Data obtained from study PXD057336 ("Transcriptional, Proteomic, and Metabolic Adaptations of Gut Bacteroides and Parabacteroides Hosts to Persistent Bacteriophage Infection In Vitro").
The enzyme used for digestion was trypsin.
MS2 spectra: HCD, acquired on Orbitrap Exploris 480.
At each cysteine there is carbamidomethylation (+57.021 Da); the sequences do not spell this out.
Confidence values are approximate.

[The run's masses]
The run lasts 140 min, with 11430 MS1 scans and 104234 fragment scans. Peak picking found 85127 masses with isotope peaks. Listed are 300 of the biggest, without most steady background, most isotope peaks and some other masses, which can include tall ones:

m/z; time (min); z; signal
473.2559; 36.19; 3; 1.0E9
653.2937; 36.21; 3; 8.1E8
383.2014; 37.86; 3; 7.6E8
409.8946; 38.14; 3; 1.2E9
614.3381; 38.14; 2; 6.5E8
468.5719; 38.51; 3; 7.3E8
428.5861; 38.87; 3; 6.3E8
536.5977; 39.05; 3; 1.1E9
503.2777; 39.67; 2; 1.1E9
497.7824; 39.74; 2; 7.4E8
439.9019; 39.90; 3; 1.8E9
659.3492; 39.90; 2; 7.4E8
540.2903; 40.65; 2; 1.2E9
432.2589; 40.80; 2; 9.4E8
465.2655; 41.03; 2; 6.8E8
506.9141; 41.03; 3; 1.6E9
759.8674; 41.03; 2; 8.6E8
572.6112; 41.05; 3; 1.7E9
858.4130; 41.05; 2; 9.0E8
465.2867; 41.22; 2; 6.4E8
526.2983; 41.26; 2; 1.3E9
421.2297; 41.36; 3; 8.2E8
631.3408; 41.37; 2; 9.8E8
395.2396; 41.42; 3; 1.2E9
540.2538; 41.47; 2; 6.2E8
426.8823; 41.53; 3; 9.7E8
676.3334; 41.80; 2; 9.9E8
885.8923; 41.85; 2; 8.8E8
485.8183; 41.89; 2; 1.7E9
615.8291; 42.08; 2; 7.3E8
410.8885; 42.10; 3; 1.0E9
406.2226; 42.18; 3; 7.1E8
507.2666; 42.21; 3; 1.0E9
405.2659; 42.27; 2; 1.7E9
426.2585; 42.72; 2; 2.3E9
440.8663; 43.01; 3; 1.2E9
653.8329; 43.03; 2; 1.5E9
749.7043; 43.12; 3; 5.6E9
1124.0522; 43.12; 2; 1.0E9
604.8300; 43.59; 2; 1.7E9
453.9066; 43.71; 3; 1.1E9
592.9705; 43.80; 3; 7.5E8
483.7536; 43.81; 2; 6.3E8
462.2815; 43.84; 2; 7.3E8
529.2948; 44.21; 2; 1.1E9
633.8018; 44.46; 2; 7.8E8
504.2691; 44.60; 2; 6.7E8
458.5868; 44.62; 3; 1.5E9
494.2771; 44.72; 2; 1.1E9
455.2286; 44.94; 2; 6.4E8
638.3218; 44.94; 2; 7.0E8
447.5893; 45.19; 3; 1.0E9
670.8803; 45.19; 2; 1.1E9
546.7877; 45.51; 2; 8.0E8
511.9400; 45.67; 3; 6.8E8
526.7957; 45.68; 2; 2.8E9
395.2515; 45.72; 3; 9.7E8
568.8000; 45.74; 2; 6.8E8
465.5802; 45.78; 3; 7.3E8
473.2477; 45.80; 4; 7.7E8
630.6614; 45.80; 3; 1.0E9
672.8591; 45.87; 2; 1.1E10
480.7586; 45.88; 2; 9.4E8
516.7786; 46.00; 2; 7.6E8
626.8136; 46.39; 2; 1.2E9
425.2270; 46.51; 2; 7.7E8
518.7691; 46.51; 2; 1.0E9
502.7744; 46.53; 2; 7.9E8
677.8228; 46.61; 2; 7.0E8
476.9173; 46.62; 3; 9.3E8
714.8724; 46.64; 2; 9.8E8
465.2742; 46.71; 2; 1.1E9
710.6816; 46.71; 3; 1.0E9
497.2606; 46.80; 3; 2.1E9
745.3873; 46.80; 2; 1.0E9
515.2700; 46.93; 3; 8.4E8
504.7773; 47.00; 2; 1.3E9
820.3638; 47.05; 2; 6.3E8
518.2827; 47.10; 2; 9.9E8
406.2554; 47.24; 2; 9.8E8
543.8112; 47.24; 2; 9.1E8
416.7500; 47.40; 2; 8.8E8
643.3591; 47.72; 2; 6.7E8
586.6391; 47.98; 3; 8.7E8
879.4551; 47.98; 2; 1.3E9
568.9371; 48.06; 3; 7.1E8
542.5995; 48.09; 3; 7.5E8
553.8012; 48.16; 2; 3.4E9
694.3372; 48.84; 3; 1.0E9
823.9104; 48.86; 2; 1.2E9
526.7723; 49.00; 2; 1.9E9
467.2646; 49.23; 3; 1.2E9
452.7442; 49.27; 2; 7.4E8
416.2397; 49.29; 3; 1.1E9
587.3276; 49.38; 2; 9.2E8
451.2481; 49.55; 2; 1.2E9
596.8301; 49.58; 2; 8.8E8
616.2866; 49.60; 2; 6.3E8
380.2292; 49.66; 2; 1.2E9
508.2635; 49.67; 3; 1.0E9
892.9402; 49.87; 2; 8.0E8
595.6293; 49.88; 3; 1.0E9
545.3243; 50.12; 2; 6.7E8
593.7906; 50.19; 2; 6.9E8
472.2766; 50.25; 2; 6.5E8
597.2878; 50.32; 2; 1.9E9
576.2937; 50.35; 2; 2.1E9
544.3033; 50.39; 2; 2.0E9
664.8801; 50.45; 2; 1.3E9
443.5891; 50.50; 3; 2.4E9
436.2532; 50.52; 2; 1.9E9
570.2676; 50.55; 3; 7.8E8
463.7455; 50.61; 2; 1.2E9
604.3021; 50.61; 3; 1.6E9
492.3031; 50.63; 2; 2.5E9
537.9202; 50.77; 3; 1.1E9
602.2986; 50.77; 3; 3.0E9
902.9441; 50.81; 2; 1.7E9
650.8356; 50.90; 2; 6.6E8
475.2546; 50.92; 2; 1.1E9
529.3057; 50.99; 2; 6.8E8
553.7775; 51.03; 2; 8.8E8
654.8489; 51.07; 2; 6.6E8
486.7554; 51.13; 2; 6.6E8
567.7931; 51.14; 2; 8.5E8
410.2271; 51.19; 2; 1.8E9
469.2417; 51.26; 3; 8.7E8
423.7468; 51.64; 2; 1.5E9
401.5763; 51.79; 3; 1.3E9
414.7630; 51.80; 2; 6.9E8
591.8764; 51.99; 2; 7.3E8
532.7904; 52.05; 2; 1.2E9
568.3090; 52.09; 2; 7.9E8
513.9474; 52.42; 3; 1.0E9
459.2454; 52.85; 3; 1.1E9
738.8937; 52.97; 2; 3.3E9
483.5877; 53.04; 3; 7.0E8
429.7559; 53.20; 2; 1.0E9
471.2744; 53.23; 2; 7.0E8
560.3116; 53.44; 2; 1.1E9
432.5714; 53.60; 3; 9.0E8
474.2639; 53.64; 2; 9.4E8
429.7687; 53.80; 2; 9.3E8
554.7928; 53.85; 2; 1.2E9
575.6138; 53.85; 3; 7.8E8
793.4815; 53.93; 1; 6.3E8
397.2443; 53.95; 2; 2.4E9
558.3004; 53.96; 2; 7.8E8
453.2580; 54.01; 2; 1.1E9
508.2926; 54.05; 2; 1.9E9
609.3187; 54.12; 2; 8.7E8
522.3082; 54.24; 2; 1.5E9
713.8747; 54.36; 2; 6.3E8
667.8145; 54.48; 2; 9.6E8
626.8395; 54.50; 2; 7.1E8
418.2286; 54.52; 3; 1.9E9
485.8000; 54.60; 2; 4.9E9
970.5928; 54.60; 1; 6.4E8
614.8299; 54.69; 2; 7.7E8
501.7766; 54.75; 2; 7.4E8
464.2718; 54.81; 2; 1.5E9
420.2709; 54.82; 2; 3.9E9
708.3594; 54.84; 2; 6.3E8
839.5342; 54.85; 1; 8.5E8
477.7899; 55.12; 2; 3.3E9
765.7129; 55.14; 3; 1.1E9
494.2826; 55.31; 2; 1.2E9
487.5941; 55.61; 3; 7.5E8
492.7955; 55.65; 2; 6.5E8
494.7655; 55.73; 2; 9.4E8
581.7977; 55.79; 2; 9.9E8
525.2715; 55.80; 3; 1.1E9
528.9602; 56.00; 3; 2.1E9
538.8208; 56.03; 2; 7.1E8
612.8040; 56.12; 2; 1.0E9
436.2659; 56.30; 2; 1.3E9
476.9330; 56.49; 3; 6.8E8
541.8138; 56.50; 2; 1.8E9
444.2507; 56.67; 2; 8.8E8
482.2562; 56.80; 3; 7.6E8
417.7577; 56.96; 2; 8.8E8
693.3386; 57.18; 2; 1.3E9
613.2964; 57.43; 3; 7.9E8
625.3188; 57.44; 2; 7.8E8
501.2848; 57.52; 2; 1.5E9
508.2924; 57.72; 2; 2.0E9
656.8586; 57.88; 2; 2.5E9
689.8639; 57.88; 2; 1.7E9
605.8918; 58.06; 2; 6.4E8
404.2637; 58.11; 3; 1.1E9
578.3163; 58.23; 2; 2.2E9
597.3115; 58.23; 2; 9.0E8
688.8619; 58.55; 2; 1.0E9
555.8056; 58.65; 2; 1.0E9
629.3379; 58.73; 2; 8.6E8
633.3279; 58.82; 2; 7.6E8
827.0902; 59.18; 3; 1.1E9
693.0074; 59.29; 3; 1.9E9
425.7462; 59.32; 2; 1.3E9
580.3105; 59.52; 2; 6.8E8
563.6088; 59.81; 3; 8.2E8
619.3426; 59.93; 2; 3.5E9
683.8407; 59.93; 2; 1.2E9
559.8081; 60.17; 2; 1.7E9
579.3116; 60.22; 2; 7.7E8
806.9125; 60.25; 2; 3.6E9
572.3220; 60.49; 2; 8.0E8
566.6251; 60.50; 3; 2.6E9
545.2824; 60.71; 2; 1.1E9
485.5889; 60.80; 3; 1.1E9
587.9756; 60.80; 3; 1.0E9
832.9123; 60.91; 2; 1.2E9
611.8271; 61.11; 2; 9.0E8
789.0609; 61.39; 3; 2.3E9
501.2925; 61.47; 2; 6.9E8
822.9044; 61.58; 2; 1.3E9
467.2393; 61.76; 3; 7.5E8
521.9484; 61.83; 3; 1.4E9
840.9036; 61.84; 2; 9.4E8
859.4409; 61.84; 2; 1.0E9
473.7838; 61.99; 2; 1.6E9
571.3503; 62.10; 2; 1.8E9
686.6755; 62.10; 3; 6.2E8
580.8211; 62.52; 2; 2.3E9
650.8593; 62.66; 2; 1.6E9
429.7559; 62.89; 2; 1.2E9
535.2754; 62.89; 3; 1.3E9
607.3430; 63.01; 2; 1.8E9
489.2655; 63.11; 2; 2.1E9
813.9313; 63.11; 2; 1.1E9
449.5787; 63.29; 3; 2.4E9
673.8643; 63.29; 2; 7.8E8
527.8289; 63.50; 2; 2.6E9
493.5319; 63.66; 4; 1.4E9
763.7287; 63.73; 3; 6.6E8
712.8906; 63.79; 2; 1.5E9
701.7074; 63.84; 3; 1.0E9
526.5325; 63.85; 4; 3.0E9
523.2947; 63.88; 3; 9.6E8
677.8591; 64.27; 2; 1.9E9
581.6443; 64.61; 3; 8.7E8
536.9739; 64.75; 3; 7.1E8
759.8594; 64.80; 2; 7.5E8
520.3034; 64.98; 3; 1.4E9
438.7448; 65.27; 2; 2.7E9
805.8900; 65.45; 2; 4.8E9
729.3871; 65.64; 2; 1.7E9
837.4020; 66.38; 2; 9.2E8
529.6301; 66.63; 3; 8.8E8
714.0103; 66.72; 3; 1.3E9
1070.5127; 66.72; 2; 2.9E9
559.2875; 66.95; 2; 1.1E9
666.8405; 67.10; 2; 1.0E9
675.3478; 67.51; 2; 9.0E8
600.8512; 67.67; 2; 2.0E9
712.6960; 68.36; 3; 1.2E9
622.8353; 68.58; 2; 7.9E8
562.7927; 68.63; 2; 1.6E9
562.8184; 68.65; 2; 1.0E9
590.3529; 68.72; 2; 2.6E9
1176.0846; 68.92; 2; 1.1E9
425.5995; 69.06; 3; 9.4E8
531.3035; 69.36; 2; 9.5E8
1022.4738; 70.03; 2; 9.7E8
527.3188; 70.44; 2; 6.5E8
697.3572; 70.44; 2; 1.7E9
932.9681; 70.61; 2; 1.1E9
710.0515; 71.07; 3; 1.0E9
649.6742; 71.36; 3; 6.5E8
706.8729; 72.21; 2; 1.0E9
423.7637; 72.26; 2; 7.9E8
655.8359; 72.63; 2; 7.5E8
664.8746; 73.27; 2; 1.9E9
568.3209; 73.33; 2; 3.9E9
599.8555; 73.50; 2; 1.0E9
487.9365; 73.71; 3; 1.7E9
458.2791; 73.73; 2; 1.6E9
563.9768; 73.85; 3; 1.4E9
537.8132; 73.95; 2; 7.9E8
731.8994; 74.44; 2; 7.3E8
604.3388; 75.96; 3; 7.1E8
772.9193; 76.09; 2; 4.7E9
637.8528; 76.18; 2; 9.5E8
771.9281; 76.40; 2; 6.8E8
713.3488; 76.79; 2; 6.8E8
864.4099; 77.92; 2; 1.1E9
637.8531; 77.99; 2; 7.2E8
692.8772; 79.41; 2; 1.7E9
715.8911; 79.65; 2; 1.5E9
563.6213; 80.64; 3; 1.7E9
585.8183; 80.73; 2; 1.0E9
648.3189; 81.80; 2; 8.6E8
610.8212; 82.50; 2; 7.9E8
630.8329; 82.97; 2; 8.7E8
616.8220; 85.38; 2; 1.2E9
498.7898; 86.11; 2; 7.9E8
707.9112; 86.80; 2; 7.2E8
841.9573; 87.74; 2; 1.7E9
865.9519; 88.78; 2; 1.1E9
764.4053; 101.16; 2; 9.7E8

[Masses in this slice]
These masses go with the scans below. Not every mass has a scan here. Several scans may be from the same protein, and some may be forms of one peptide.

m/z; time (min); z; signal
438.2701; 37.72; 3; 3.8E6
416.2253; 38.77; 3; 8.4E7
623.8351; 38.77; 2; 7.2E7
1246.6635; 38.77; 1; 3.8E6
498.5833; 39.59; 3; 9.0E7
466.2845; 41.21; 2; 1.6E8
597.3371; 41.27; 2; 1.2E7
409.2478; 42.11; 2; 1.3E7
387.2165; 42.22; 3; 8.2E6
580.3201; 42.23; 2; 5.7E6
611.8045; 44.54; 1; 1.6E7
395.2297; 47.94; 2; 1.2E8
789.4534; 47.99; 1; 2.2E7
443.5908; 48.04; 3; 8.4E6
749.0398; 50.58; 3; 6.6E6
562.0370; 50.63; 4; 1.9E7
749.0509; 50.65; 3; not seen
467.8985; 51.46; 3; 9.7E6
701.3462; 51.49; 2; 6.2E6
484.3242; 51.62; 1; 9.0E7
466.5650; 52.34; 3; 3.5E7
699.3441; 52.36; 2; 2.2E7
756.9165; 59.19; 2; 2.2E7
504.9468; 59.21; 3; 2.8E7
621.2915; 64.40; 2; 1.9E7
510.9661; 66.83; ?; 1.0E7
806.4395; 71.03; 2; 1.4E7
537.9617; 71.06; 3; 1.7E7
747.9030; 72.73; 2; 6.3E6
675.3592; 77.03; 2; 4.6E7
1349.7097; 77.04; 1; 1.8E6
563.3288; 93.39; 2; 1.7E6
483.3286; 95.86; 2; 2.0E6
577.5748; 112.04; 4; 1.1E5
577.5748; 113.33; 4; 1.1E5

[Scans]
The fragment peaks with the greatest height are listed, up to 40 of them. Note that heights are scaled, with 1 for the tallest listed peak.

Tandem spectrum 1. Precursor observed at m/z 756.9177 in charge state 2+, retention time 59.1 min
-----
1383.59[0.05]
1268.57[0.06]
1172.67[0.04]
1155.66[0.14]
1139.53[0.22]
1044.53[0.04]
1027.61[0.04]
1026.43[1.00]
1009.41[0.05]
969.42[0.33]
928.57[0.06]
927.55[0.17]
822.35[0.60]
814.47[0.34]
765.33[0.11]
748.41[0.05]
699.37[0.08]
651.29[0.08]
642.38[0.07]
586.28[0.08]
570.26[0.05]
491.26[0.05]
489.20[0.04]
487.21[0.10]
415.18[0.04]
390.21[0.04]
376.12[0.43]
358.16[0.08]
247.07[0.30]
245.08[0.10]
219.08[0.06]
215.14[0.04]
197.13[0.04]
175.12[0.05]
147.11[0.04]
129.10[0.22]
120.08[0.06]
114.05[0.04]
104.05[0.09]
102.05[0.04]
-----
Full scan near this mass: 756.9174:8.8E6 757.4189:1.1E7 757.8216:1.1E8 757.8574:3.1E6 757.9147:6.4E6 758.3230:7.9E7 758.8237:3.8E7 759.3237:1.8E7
Interpretation: NDKEVLPLQESLK - 0.99
Peak labels: 102.05 is imm E, 129.10 is y(1)-H2O, 147.11 is y(1), 487.21 is b(4), 586.28 is b(5), 642.38 is y(11)++, 699.37 is b(6), 814.47 is y(7), 927.55 is y(8), 1155.66 is y(10)
Probable co-eluting peptide: MDELGFGNCTNTR [z=2] - 175.12 is y(1), 247.07 is b(2), 376.12 is b(3), 390.21 is y(3), 489.20 is b(4), 491.26 is y(4), 651.29 is y(5), 765.33 is y(6), 822.35 is y(7), 969.42 is y(8), 1139.53 is y(10), 1268.57 is y(11), 1383.59 is y(12)

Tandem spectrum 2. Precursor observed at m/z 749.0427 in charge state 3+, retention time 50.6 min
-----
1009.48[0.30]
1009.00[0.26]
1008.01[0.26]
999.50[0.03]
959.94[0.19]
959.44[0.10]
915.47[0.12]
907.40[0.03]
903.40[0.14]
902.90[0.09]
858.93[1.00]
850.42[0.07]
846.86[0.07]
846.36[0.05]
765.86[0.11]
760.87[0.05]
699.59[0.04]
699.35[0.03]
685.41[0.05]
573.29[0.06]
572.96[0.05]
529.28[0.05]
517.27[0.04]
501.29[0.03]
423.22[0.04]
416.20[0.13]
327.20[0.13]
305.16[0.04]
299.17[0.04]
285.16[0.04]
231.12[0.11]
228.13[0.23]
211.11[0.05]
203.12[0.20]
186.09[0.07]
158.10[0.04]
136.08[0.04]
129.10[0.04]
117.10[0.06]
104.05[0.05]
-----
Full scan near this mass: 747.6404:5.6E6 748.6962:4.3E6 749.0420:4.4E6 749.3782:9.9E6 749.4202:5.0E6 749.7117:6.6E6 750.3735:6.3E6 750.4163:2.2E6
Interpretation: MVGQIPVYYAHNNTGRPATR - 0.60
Peak labels: 104.05 is imm M, 136.08 is imm Y, 186.09 is int GQ, 203.12 is a(2), 231.12 is b(2), 285.16 is int VGQ, 299.17 is int GQI, 416.20 is b(4), 501.29 is a(5), 529.28 is b(5), 760.87 is y(13)++, 850.42 is y(15)-NH3++, 858.93 is y(15)++, 915.47 is y(16)++, 999.50 is y(18)-NH3++, 1008.01 is y(18)++

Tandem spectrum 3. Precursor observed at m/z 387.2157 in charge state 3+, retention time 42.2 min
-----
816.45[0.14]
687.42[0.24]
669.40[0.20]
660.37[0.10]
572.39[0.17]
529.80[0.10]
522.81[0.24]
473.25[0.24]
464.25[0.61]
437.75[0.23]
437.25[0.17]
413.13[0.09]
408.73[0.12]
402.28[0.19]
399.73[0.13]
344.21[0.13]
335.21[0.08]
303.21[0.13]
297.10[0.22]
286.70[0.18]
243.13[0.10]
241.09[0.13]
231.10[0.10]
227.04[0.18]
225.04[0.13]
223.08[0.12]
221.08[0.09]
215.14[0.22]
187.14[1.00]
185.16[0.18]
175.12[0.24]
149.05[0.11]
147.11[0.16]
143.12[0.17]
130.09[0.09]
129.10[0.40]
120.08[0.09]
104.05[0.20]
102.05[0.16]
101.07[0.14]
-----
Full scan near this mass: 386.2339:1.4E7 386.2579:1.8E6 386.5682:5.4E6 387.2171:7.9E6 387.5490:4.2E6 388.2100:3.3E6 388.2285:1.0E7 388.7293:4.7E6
Interpretation: TLEEDGLVKR - 0.99
Peak labels: 102.05 is imm E, 175.12 is y(1), 187.14 is a(2), 215.14 is b(2), 243.13 is int LE, 286.70 is y(5)++, 303.21 is y(2), 335.21 is y(6)-H2O++, 344.21 is y(6)++, 399.73 is y(7)-H2O++, 402.28 is y(3), 408.73 is y(7)++, 464.25 is y(8)-H2O++, 473.25 is y(8)++, 529.80 is y(9)++, 572.39 is y(5), 669.40 is y(6)-H2O, 687.42 is y(6), 816.45 is y(7)

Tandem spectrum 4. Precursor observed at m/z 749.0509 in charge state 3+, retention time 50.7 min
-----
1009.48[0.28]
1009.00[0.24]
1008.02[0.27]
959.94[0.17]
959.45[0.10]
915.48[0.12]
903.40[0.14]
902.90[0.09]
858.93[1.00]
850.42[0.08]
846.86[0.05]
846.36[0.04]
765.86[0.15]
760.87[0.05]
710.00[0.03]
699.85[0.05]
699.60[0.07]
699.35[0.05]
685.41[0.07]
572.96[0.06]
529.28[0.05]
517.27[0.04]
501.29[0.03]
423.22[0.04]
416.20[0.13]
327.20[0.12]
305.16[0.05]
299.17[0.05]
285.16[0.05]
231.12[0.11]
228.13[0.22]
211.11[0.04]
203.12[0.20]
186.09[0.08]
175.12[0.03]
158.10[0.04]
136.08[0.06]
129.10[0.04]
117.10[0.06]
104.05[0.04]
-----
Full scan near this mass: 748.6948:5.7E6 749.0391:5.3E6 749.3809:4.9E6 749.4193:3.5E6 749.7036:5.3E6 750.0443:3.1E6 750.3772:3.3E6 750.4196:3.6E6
Interpretation: MVGQIPVYYAHNNTGRPATR - 0.90
Peak labels: 104.05 is imm M, 136.08 is imm Y, 175.12 is y(1), 186.09 is int GQ, 203.12 is a(2), 231.12 is b(2), 285.16 is int VGQ, 299.17 is int GQI, 416.20 is b(4), 501.29 is a(5), 529.28 is b(5), 760.87 is y(13)++, 850.42 is y(15)-NH3++, 858.93 is y(15)++, 915.48 is y(16)++, 1008.02 is y(18)++

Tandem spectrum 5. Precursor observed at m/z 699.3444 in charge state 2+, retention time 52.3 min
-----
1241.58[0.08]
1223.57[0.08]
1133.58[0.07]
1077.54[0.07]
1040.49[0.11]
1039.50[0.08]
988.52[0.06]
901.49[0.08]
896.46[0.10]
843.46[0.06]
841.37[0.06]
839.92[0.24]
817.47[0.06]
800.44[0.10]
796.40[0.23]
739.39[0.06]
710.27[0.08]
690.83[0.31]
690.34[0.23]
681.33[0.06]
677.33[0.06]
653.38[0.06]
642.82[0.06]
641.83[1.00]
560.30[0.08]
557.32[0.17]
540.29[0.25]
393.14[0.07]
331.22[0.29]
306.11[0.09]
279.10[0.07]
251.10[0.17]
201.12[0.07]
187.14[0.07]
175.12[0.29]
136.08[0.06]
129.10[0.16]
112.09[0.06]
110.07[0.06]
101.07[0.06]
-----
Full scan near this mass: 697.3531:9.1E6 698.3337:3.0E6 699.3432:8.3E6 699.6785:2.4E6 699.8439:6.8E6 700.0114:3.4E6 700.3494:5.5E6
Interpretation: DYNSTFIPERR - 0.99
Peak labels: 112.09 is imm R-NH3, 136.08 is imm Y, 175.12 is y(1), 251.10 is a(2), 279.10 is b(2), 331.22 is y(2), 393.14 is b(3), 540.29 is y(4)-NH3, 557.32 is y(4), 560.30 is y(9)++, 641.83 is y(10)++, 690.34 is precursor-H2O++, 690.83 is precursor-NH3++, 710.27 is b(6)-H2O, 800.44 is y(6)-NH3, 817.47 is y(6), 841.37 is b(7), 901.49 is y(7)-NH3, 988.52 is y(8)-NH3, 1223.57 is b(10)

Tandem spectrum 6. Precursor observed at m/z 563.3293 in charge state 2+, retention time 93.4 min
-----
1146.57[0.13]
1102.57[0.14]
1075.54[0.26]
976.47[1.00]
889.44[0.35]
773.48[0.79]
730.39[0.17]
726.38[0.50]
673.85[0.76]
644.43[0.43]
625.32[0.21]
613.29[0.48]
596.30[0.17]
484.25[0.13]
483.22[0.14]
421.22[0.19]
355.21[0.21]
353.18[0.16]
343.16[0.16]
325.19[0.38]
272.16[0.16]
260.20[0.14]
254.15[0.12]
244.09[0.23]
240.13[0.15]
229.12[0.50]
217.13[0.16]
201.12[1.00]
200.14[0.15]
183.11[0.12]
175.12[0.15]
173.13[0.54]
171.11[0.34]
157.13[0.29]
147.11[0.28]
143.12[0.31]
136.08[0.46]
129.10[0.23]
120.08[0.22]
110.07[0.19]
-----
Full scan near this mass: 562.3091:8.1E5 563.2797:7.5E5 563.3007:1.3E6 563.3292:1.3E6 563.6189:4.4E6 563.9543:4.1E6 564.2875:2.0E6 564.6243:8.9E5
Interpretation: [-17.0265]-QAAVESAILLK - 0.90
Peak labels: 129.10 is y(1)-H2O, 147.11 is y(1), 260.20 is y(2), 325.19 is a(4), 353.18 is b(4), 644.43 is y(6), 773.48 is y(7)
Probable co-eluting peptide: IGTVGDAVSYIEEHAK [z=3] - 171.11 is b(2), 272.16 is b(3), 355.21 is y(3), 484.25 is y(4), 613.29 is y(5), 726.38 is y(6), 889.44 is y(7), 976.47 is y(8), 1075.54 is y(9)

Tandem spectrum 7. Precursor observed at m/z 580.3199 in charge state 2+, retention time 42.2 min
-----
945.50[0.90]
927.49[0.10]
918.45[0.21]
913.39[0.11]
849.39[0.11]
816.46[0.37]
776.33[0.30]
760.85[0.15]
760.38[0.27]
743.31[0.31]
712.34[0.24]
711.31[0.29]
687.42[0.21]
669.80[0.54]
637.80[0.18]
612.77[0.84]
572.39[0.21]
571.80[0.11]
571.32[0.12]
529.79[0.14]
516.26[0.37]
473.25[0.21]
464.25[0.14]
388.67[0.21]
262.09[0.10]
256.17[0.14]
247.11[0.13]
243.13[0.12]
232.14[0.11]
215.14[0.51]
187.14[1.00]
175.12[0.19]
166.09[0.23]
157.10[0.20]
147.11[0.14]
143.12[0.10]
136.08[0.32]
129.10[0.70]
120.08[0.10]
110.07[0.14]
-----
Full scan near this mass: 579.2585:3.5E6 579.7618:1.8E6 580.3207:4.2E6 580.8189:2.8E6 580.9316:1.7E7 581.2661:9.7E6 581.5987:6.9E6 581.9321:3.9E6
The same neutral mass as scan 3, at another charge and at about the same time. Shared peaks include that scan's b(2), y(1), y(5), y(6), y(7), y(8)++ and y(9)++.
Interpretation: TLEEDGLVKR - 0.99
Peak labels: 175.12 is y(1), 187.14 is a(2), 215.14 is b(2), 464.25 is y(8)-H2O++, 473.25 is y(8)++, 529.79 is y(9)++, 571.32 is precursor-H2O++, 572.39 is y(5), 687.42 is y(6), 816.46 is y(7), 927.49 is y(8)-H2O, 945.50 is y(8)

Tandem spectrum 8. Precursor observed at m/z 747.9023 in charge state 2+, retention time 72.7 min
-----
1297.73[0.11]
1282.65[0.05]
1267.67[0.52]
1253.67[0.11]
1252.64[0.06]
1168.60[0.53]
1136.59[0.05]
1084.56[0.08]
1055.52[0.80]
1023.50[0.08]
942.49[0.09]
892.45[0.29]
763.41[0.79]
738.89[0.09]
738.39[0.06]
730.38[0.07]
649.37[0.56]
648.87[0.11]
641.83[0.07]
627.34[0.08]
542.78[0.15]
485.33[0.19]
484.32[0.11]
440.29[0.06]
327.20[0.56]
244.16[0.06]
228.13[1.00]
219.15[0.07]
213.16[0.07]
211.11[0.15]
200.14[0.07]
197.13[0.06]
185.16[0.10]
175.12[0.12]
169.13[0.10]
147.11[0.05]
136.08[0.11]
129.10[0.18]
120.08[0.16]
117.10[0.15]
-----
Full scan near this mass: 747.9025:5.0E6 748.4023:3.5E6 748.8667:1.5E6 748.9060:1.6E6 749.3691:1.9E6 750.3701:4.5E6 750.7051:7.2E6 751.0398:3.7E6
Interpretation: VQVIYEPGLAYSR - 0.99
Peak labels: 136.08 is imm Y, 175.12 is y(1), 185.16 is int VI-CO, 200.14 is a(2), 211.11 is b(2)-NH3, 213.16 is int VI, 228.13 is b(2), 327.20 is b(3), 440.29 is b(4), 738.89 is precursor-H2O++, 763.41 is y(7), 892.45 is y(8), 1055.52 is y(9), 1168.60 is y(10), 1267.67 is y(11)

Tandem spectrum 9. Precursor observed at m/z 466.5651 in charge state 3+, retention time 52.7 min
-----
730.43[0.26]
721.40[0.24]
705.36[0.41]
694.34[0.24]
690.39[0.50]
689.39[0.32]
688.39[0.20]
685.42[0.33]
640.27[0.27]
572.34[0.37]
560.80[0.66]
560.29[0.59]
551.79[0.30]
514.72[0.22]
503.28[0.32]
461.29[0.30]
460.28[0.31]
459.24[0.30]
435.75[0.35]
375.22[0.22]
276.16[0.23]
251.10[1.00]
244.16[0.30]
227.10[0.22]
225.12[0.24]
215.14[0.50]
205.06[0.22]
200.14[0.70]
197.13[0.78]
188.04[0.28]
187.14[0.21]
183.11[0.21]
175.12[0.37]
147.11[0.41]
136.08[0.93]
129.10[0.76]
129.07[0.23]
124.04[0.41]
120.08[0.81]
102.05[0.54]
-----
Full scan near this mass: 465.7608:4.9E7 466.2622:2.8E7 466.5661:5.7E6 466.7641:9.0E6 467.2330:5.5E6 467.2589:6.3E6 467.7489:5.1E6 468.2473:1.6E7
Interpretation: DYNSTFIPERR - 0.90
Peak labels: 102.05 is imm E, 120.08 is imm F, 136.08 is imm Y, 175.12 is y(1), 251.10 is a(2), 503.28 is y(8)++, 551.79 is y(9)-NH3++, 560.29 is y(9)++

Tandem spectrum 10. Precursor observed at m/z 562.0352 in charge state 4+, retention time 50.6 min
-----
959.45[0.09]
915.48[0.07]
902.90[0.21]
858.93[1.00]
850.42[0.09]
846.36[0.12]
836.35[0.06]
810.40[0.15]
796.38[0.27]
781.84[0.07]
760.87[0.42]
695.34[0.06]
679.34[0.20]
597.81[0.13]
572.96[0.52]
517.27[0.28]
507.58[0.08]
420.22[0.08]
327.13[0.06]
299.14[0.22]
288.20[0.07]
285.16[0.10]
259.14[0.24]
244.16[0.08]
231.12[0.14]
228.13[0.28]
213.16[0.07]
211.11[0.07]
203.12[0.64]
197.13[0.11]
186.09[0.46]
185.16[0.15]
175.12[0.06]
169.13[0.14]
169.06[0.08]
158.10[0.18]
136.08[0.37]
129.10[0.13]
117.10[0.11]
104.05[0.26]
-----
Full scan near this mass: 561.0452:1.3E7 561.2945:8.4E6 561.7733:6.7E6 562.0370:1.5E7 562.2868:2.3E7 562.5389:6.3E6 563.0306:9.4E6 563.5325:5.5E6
Same neutral mass as scan 4, at another charge and at about the same time. The peaks in common include scan 4's b(2), y(1), y(13)++, y(15)++ and y(16)++.
Interpretation: MVGQIPVYYAHNNTGRPATR - 0.90
Peak labels: 104.05 is imm M, 136.08 is imm Y, 169.13 is int PV-CO, 175.12 is y(1), 186.09 is int GQ, 197.13 is int PV, 203.12 is a(2), 231.12 is b(2), 259.14 is y(2)-NH3, 285.16 is int VGQ, 299.14 is int YY-CO, 327.13 is int YY, 507.58 is y(13)+++, 572.96 is y(15)+++, 597.81 is y(11)++, 679.34 is y(12)++, 760.87 is y(13)++, 810.40 is y(14)++, 850.42 is y(15)-NH3++, 858.93 is y(15)++, 915.48 is y(16)++

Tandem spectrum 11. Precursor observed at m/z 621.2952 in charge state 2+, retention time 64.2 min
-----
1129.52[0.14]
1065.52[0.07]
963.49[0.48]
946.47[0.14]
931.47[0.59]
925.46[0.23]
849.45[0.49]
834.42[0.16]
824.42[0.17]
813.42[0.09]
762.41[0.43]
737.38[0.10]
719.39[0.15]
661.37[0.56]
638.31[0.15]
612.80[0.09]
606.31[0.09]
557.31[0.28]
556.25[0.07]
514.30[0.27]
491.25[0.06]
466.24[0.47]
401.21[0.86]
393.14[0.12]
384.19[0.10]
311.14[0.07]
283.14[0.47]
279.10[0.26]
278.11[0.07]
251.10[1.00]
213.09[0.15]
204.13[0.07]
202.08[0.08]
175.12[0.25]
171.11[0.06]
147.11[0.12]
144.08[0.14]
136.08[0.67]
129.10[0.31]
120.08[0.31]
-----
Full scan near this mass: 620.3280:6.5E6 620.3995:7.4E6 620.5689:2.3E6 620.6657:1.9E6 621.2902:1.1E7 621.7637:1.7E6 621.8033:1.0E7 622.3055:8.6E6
Compared with scan 5, the neutral mass is about 156.10 Da lighter. The peaks in common include scan 5's b(2), b(3) and y(1). Moved by the same mass: that scan's y(4) to 401.21 (y(3) here), y(6) to 661.37 (y(5) here).
Interpretation: DYNSTFIPER - 0.99
Peak labels: 120.08 is imm F, 136.08 is imm Y, 175.12 is y(1), 202.08 is int NS, 251.10 is a(2), 278.11 is int YN, 279.10 is b(2), 384.19 is y(3)-NH3, 393.14 is b(3), 401.21 is y(3), 514.30 is y(4), 661.37 is y(5), 762.41 is y(6), 849.45 is y(7), 946.47 is y(8)-NH3, 963.49 is y(8)
Probable co-eluting peptide: IGM[+15.9949]TSVFSAEGK [z=2] - 147.11 is y(1), 171.11 is b(2), 204.13 is y(2), 638.31 is y(6), 737.38 is y(7), 824.42 is y(8), 925.46 is y(9), 1129.52 is y(11)

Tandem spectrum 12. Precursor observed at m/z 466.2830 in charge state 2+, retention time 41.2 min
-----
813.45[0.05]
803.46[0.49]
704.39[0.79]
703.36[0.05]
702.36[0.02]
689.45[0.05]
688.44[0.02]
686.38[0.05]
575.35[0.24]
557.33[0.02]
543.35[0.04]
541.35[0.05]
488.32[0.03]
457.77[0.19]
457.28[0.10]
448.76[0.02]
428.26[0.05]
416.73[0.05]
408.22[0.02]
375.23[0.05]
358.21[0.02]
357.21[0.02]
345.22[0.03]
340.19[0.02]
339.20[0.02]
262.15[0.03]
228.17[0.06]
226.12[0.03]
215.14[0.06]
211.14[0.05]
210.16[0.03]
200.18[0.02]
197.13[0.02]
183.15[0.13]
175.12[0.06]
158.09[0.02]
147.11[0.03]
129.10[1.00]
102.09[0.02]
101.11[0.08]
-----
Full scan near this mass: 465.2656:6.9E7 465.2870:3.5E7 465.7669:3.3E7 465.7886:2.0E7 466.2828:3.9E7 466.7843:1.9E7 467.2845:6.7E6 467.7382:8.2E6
Interpretation: KVESLLSR - 0.99
Peak labels: 101.11 is a(1), 158.09 is y(1)-NH3, 175.12 is y(1), 200.18 is a(2), 210.16 is b(2)-H2O, 211.14 is b(2)-NH3, 228.17 is b(2), 262.15 is y(2), 339.20 is b(3)-H2O, 340.19 is b(3)-NH3, 357.21 is b(3), 358.21 is y(3)-NH3, 375.23 is y(3), 457.77 is precursor-NH3++, 557.33 is b(5), 575.35 is y(5), 686.38 is y(6)-H2O, 704.39 is y(6), 803.46 is y(7)

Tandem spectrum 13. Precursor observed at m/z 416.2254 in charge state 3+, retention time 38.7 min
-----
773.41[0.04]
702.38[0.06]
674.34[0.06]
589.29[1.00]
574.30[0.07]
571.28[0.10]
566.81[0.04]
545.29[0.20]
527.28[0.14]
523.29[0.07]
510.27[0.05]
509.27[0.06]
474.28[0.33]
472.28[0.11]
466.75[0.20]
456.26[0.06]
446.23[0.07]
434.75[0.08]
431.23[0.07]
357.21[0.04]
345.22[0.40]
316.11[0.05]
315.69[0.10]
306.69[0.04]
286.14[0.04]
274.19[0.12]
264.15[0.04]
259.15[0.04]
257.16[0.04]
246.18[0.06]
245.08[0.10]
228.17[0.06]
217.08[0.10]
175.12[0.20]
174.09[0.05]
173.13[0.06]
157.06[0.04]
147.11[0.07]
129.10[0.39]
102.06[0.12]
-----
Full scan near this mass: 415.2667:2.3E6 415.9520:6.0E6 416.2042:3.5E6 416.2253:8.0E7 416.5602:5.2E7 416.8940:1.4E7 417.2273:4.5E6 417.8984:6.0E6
Interpretation: VKESTIDEAVR - 0.99
Peak labels: 102.06 is imm E, 175.12 is y(1), 217.08 is int ES, 228.17 is b(2), 245.08 is int DE, 257.16 is y(2)-NH3, 264.15 is b(5)-H2O++, 274.19 is y(2), 286.14 is y(5)-H2O++, 316.11 is int DEA, 345.22 is y(3), 357.21 is b(3), 456.26 is y(4)-H2O, 527.28 is b(5)-H2O, 545.29 is b(5), 571.28 is y(5)-H2O, 574.30 is y(10)++, 589.29 is y(5), 702.38 is y(6), 773.41 is b(7)

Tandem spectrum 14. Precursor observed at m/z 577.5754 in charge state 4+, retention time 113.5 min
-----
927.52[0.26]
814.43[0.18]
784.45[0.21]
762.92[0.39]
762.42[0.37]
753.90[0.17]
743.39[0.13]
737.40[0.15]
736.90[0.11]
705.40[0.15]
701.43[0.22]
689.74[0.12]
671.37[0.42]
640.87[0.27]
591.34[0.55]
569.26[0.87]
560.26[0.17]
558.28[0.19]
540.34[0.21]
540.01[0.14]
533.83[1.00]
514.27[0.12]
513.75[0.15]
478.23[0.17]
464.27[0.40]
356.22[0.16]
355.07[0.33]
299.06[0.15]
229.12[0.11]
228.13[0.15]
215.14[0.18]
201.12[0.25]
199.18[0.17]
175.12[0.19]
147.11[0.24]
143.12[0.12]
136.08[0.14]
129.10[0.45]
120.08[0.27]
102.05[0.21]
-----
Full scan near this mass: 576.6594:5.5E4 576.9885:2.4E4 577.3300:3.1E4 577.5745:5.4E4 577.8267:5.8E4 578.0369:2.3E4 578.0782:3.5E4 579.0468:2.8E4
Interpretation: KGEVGSILNEVDPVRINALQR - 0.90
Peak labels: 102.05 is imm E, 175.12 is y(1), 356.22 is y(9)+++, 514.27 is b(10)++, 533.83 is y(9)++, 558.28 is b(6), 591.34 is y(10)++, 640.87 is y(11)++, 671.37 is b(7), 705.40 is y(12)++, 753.90 is y(13)-NH3++, 762.42 is y(13)++, 762.92 is y(13)++ isotope, 784.45 is b(8)

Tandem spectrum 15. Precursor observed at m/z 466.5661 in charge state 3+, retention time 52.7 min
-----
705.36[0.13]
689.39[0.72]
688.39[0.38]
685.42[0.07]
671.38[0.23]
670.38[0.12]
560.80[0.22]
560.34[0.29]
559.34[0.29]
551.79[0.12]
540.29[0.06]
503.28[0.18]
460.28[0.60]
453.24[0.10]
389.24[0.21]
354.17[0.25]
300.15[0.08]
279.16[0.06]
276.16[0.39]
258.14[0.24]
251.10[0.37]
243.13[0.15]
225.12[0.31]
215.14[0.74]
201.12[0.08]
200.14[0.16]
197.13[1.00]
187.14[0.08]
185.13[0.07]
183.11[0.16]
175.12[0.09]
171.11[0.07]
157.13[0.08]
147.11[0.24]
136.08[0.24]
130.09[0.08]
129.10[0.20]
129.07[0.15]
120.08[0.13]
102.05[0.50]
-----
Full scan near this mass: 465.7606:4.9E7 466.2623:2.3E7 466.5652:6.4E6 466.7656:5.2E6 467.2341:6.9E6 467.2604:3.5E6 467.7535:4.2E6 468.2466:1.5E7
Interpretation: DYNSTFIPERR - 0.90
Peak labels: 102.05 is imm E, 120.08 is imm F, 136.08 is imm Y, 175.12 is y(1), 251.10 is a(2), 279.16 is y(4)++, 503.28 is y(8)++, 540.29 is y(4)-NH3, 551.79 is y(9)-NH3++

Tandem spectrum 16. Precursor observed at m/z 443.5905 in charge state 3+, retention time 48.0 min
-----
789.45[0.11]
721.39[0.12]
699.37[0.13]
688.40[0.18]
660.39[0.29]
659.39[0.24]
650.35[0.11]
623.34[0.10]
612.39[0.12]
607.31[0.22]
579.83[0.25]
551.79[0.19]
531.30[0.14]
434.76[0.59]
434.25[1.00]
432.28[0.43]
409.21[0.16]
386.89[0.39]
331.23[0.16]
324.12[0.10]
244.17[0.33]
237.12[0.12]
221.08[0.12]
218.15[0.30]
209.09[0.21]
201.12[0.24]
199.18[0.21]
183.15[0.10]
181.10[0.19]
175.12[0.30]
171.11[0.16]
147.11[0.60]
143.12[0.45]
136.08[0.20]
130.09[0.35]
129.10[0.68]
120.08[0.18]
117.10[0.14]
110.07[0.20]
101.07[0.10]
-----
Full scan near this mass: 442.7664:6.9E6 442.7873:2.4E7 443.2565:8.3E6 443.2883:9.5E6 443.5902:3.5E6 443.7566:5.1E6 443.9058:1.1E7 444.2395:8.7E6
Interpretation: AVPSGKTPVTFPK - 0.99
Peak labels: 120.08 is imm F, 129.10 is y(1)-H2O, 130.09 is y(1)-NH3, 143.12 is a(2), 147.11 is y(1), 171.11 is b(2), 244.17 is y(2), 386.89 is y(11)+++, 531.30 is y(10)++, 579.83 is y(11)++, 688.40 is y(6), 721.39 is b(8)-NH3, 789.45 is y(7)

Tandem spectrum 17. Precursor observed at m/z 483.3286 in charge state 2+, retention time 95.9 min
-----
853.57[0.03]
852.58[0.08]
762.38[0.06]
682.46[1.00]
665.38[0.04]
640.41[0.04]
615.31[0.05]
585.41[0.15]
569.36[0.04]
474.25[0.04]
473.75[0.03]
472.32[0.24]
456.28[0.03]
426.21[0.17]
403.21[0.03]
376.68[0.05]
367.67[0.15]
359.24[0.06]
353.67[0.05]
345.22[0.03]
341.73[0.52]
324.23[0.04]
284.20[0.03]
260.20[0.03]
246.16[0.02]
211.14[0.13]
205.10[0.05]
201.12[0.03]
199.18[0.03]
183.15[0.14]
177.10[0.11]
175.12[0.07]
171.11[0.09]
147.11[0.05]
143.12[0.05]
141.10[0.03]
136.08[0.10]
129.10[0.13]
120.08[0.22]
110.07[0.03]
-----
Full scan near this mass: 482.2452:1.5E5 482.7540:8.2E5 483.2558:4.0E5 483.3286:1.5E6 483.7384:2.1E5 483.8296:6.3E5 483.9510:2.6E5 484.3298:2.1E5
Interpretation: LGIPLLIAR - 0.99
Peak labels: 143.12 is a(2), 171.11 is b(2), 175.12 is y(1), 183.15 is int IP-CO, 211.14 is int IP, 246.16 is y(2), 284.20 is b(3), 324.23 is int IPL, 341.73 is y(6)++, 359.24 is y(3), 472.32 is y(4), 585.41 is y(5), 682.46 is y(6)

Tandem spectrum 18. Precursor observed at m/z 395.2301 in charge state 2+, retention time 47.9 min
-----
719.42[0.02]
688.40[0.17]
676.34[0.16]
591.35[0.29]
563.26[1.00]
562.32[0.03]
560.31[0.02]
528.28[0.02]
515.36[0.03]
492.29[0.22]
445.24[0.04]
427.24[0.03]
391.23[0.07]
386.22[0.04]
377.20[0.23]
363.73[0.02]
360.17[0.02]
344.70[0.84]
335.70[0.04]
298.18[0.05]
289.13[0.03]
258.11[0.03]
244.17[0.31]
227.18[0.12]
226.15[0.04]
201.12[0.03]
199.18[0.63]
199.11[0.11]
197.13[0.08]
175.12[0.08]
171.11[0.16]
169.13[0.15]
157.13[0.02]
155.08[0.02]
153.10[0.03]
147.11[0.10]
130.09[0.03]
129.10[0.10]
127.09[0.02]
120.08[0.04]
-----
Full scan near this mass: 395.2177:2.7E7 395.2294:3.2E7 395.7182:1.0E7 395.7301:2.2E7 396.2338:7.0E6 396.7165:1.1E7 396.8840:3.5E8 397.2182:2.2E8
Relative to scan 16, this peptide measures about 539.30 Da lighter. Shared peaks include scan 16's y(1), y(2) and y(6).
Interpretation: TPVTFPK - 0.99
Peak labels: 120.08 is imm F, 129.10 is y(1)-H2O, 130.09 is y(1)-NH3, 147.11 is y(1), 169.13 is int PV-CO, 171.11 is a(2), 197.13 is int PV, 199.11 is b(2), 201.12 is int VT, 226.15 is y(2)-H2O, 244.17 is y(2), 298.18 is b(3), 335.70 is y(6)-H2O++, 344.70 is y(6)++, 386.22 is precursor-H2O++, 391.23 is y(3), 445.24 is int PVTF, 528.28 is b(5)-H2O, 591.35 is y(5), 688.40 is y(6)

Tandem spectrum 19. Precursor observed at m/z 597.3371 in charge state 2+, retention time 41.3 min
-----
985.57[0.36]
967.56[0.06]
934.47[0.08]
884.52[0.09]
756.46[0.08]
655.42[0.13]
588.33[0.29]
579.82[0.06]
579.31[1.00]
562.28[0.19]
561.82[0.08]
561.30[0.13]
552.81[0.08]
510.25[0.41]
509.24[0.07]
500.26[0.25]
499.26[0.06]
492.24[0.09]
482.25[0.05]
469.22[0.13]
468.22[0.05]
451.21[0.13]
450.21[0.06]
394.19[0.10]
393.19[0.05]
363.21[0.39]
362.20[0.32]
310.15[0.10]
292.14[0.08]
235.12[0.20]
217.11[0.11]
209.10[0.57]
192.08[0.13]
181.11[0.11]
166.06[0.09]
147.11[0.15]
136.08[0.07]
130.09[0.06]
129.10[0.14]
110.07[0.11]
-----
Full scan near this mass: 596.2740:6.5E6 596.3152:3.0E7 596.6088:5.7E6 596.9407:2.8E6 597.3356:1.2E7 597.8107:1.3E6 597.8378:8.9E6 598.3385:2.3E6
Interpretation: AHTQTPLNAIK - 0.99
Peak labels: 110.07 is imm H, 129.10 is y(1)-H2O, 130.09 is y(1)-NH3, 147.11 is y(1), 181.11 is a(2), 209.10 is b(2), 292.14 is b(3)-H2O, 310.15 is b(3), 468.22 is int HTQT, 552.81 is y(10)-H2O++, 561.82 is y(10)++, 588.33 is precursor-H2O++, 655.42 is y(6), 756.46 is y(7), 884.52 is y(8), 934.47 is b(9), 967.56 is y(9)-H2O, 985.57 is y(9)

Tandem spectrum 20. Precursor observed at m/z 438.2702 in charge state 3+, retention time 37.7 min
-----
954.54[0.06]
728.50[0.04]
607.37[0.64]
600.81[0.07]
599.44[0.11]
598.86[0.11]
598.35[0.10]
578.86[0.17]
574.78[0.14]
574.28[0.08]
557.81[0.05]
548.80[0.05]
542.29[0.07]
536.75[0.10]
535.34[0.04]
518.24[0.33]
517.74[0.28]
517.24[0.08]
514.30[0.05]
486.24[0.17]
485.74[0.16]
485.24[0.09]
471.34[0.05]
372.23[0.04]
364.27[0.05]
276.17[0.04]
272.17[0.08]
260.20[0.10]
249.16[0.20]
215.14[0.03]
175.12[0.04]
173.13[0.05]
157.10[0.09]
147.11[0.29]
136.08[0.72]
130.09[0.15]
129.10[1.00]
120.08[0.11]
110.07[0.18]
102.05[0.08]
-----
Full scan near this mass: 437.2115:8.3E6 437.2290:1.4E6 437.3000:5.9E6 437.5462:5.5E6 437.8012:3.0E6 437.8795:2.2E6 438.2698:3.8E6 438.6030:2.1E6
Interpretation: VGSVTRPVKELK - 0.90
Peak labels: 102.05 is imm E, 129.10 is a(2), 130.09 is y(1)-NH3, 147.11 is y(1), 157.10 is b(2), 260.20 is y(2), 535.34 is y(9)++, 578.86 is y(10)++, 607.37 is y(11)++

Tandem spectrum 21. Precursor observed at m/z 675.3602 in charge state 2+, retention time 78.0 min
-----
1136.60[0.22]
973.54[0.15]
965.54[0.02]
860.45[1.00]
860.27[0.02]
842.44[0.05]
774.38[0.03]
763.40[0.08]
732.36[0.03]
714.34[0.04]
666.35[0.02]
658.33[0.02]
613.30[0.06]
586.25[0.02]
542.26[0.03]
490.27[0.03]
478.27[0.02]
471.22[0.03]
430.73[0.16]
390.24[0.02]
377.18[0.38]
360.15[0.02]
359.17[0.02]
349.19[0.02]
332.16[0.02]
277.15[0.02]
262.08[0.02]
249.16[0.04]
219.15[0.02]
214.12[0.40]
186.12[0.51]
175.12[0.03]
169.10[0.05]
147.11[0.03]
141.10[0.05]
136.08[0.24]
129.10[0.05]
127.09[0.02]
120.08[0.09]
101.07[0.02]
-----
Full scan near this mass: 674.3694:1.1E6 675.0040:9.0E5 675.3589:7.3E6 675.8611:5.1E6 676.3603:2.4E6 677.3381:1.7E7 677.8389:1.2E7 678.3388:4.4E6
Interpretation: NVYLPPFEAATK - 0.99
Peak labels: 120.08 is imm F, 129.10 is y(1)-H2O, 136.08 is imm Y, 147.11 is y(1), 186.12 is a(2), 214.12 is b(2), 249.16 is int YL-CO, 277.15 is int YL, 349.19 is a(3), 359.17 is b(3)-H2O, 360.15 is b(3)-NH3, 377.18 is b(3), 390.24 is y(4), 430.73 is y(8)++, 471.22 is int PPFE, 478.27 is y(9)-H2O++, 490.27 is b(4), 542.26 is int PPFEA, 613.30 is int PPFEAA, 666.35 is y(6), 763.40 is y(7), 842.44 is y(8)-H2O, 860.45 is y(8), 973.54 is y(9), 1136.60 is y(10)

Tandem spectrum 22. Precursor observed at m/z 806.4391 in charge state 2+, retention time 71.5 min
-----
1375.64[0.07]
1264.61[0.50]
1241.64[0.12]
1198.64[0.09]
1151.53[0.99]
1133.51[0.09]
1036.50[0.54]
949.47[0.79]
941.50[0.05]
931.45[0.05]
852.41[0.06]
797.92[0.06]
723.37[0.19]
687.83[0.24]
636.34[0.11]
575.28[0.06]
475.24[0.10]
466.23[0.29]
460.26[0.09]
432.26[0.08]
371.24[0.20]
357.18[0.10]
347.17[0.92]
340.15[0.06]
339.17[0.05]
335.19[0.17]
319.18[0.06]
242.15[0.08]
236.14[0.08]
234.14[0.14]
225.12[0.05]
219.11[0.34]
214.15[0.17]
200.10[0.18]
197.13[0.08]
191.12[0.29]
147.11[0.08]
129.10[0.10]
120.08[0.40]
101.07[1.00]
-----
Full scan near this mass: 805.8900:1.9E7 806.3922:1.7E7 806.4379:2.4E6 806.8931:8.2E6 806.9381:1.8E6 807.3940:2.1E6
Interpretation: KGEVGSILNEVDPVR - 0.60
Peak labels: 371.24 is y(3), 797.92 is precursor-NH3++, 941.50 is y(8), 1198.64 is y(11), 1241.64 is b(12)
Probable co-eluting peptide: FAQIDSPESGIMTSK [z=2] - 147.11 is y(1), 219.11 is b(2), 234.14 is y(2), 335.19 is y(3), 347.17 is b(3), 460.26 is b(4), 466.23 is y(4), 575.28 is b(5), 636.34 is y(6), 723.37 is y(7), 852.41 is y(8), 949.47 is y(9), 1036.50 is y(10), 1151.53 is y(11), 1264.61 is y(12)

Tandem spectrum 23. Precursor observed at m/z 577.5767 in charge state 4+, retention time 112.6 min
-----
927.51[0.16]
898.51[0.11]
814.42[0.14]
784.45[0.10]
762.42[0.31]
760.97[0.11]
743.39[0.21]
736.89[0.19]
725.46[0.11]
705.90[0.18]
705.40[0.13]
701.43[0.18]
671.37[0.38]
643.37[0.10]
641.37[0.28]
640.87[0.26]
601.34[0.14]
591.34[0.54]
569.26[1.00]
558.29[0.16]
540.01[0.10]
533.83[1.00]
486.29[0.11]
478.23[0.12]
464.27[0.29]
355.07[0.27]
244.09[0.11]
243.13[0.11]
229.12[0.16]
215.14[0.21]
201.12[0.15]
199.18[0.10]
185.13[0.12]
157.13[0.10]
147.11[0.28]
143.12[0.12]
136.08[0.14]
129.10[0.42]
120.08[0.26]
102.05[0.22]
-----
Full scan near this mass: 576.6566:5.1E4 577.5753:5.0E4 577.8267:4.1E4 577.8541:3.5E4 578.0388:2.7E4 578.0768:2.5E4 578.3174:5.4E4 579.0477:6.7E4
The same precursor as scan 14. Recurring here: scan 14's b(6), b(7), b(8), y(9)++, y(10)++, y(11)++, y(12)++ and y(13)++.
Interpretation: KGEVGSILNEVDPVRINALQR - 0.90
Peak labels: 102.05 is imm E, 533.83 is y(9)++, 558.29 is b(6), 591.34 is y(10)++, 601.34 is y(5), 640.87 is y(11)++, 641.37 is y(11)++ isotope, 671.37 is b(7), 705.40 is y(12)++, 705.90 is y(12)++ isotope, 762.42 is y(13)++, 784.45 is b(8)

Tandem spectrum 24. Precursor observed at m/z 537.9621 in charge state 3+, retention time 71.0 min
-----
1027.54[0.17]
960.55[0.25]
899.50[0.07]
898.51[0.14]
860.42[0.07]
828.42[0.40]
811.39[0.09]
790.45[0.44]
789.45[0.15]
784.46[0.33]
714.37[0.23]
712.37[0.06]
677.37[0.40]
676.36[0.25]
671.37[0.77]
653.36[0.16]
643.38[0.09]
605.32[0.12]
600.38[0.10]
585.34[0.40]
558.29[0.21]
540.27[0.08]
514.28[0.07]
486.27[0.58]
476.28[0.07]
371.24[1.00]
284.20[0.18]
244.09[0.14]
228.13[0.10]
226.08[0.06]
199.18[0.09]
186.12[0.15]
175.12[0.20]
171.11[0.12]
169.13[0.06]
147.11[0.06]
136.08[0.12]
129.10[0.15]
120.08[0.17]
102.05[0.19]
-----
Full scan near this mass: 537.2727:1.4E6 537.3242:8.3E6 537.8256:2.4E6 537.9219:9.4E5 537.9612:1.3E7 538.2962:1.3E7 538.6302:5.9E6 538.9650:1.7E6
Compared with scan 14, the neutral mass is about 695.41 Da lighter. Shared peaks include scan 14's b(6), b(7), b(8), b(10)++ and y(1).
Interpretation: KGEVGSILNEVDPVR - 0.99
Peak labels: 102.05 is imm E, 175.12 is y(1), 186.12 is b(2), 226.08 is int NE-H2O, 228.13 is int LN, 244.09 is int NE, 371.24 is y(3), 486.27 is y(4), 514.28 is b(10)++, 540.27 is b(6)-H2O, 558.29 is b(6), 585.34 is y(5), 643.38 is a(7), 653.36 is b(7)-H2O, 671.37 is b(7), 714.37 is y(6), 784.46 is b(8), 811.39 is y(7)-NH3, 828.42 is y(7), 898.51 is b(9), 1027.54 is b(10)
Probable co-eluting peptide: IGILAESLTR [z=2] - 171.11 is b(2), 284.20 is b(3), 476.28 is y(4), 605.32 is y(5), 676.36 is y(6), 789.45 is y(7)

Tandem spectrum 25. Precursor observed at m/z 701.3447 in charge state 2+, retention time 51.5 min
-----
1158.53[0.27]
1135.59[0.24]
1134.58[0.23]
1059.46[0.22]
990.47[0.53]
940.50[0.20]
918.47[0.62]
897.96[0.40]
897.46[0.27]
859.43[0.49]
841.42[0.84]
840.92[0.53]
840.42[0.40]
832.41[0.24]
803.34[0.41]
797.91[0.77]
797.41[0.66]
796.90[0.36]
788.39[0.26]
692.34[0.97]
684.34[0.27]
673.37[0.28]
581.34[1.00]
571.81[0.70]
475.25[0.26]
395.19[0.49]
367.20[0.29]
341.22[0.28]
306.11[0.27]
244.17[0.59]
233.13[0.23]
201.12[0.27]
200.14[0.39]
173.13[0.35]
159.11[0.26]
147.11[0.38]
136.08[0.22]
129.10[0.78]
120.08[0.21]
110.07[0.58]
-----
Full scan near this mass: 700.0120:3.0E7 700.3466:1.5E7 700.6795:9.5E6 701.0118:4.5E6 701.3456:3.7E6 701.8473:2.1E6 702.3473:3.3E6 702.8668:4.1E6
Interpretation: QPSVMYDPSHLK - 0.90
Peak labels: 110.07 is imm H, 129.10 is y(1)-H2O, 136.08 is imm Y, 147.11 is y(1), 395.19 is b(4)-NH3, 581.34 is y(5), 692.34 is precursor-H2O++, 803.34 is b(7)-H2O, 841.42 is y(7)-H2O, 859.43 is y(7), 990.47 is y(8)

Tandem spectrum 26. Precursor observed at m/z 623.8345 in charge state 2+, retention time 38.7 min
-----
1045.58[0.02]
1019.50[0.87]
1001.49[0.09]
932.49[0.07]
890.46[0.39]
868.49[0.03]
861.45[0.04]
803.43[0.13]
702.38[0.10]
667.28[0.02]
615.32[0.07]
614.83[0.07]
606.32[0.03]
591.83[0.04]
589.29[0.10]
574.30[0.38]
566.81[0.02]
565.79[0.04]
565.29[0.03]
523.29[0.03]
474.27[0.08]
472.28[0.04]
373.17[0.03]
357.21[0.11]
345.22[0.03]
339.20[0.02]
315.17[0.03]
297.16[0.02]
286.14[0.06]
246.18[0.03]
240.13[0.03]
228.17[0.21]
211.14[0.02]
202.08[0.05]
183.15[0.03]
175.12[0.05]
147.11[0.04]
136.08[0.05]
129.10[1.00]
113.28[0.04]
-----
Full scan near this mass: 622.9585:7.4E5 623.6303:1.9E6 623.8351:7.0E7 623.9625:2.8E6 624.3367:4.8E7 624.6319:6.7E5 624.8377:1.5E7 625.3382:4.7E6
Same neutral mass as scan 13, in a different charge state and at about the same time. The peaks in common include scan 13's b(2), b(3), y(1), y(3), y(5), y(6) and y(10)++.
Interpretation: VKESTIDEAVR - 0.99
Peak labels: 175.12 is y(1), 211.14 is b(2)-NH3, 228.17 is b(2), 339.20 is b(3)-H2O, 345.22 is y(3), 357.21 is b(3), 474.27 is y(4), 565.29 is y(10)-H2O++, 565.79 is y(10)-NH3++, 574.30 is y(10)++, 589.29 is y(5), 614.83 is precursor-H2O++, 615.32 is precursor-NH3++, 702.38 is y(6), 803.43 is y(7), 890.46 is y(8), 1001.49 is y(9)-H2O, 1019.50 is y(9)
Probable co-eluting peptide: NSLANM[+15.9949]KPEVK [z=2] - 147.11 is y(1), 202.08 is b(2), 246.18 is y(2), 315.17 is b(3), 472.28 is y(4), 861.45 is y(7), 932.49 is y(8), 1045.58 is y(9)

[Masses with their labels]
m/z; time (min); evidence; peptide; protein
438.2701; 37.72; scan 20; VGSVTRPVKELK; beta-glucosidase (A0A6N2WM23)
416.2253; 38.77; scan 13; VKESTIDEAVR; beta-glucosidase (A0A6N2WM23)
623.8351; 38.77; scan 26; VKESTIDEAVR; beta-glucosidase (A0A6N2WM23)
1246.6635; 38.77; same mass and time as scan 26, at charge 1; VKESTIDEAVR; beta-glucosidase (A0A6N2WM23)
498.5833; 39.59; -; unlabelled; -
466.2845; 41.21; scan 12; KVESLLSR; beta-glucosidase (A0A6N2WM23)
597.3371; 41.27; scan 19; AHTQTPLNAIK; beta-glucosidase (A0A6N2WM23)
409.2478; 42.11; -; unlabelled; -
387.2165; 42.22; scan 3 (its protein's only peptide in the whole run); TLEEDGLVKR; Transcriptional regulator (A0A414LJ74) (rests on one peptide)
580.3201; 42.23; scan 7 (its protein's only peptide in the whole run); TLEEDGLVKR; Transcriptional regulator (A0A414LJ74) (rests on one peptide)
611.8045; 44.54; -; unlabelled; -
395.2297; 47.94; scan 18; TPVTFPK; beta-glucosidase (A0A6N2WM23)
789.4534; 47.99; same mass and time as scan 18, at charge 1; TPVTFPK; beta-glucosidase (A0A6N2WM23)
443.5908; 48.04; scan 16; AVPSGKTPVTFPK; beta-glucosidase (A0A6N2WM23)
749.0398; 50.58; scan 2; MVGQIPVYYAHNNTGRPATR (uncertain); beta-glucosidase (A0A6N2WM23), if the peptide is right
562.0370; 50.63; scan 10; MVGQIPVYYAHNNTGRPATR; beta-glucosidase (A0A6N2WM23)
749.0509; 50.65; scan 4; MVGQIPVYYAHNNTGRPATR; beta-glucosidase (A0A6N2WM23)
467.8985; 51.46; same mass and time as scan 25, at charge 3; QPSVMYDPSHLK; beta-glucosidase (A0A6N2WM23)
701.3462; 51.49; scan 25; QPSVMYDPSHLK; beta-glucosidase (A0A6N2WM23)
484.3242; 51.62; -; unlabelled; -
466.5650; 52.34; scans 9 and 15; DYNSTFIPERR; beta-glucosidase (A0A6N2WM23)
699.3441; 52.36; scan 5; DYNSTFIPERR; beta-glucosidase (A0A6N2WM23)
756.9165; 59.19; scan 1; NDKEVLPLQESLK; beta-glucosidase (A0A6N2WM23)
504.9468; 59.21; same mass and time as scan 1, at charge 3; NDKEVLPLQESLK; beta-glucosidase (A0A6N2WM23)
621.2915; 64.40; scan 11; DYNSTFIPER; beta-glucosidase (A0A6N2WM23)
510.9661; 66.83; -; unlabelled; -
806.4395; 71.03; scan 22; KGEVGSILNEVDPVR (uncertain); beta-glucosidase (A0A6N2WM23), if the peptide is right
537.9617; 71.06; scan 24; KGEVGSILNEVDPVR; beta-glucosidase (A0A6N2WM23)
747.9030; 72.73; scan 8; VQVIYEPGLAYSR; beta-glucosidase (A0A6N2WM23)
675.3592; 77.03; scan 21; NVYLPPFEAATK; beta-glucosidase (A0A6N2WM23)
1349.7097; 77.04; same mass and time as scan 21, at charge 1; NVYLPPFEAATK; beta-glucosidase (A0A6N2WM23)
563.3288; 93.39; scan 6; [-17.0265]-QAAVESAILLK; beta-glucosidase (A0A6N2WM23)
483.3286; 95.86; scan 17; LGIPLLIAR; beta-glucosidase (A0A6N2WM23)
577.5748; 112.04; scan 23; KGEVGSILNEVDPVRINALQR; beta-glucosidase (A0A6N2WM23)
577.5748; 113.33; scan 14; KGEVGSILNEVDPVRINALQR; beta-glucosidase (A0A6N2WM23)

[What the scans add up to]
- Scans 1, 4, 5, 6, 8, 9, 10, 11, 12, 13, 14, 15, 16, 17, 18, 19, 20, 21, 23, 24, 25 and 26: 17 peptides of beta-glucosidase (bglX_4, A0A6N2WM23, Bacteroides intestinalis). These scans cover residues 34-41, 69-89, 97-105, 216-226, 229-240, 332-342, 363-374, 378-401, 427-437, 444-456, 560-592 and 679-690 of its 750 residues. Scans 2 and 22 may belong here too.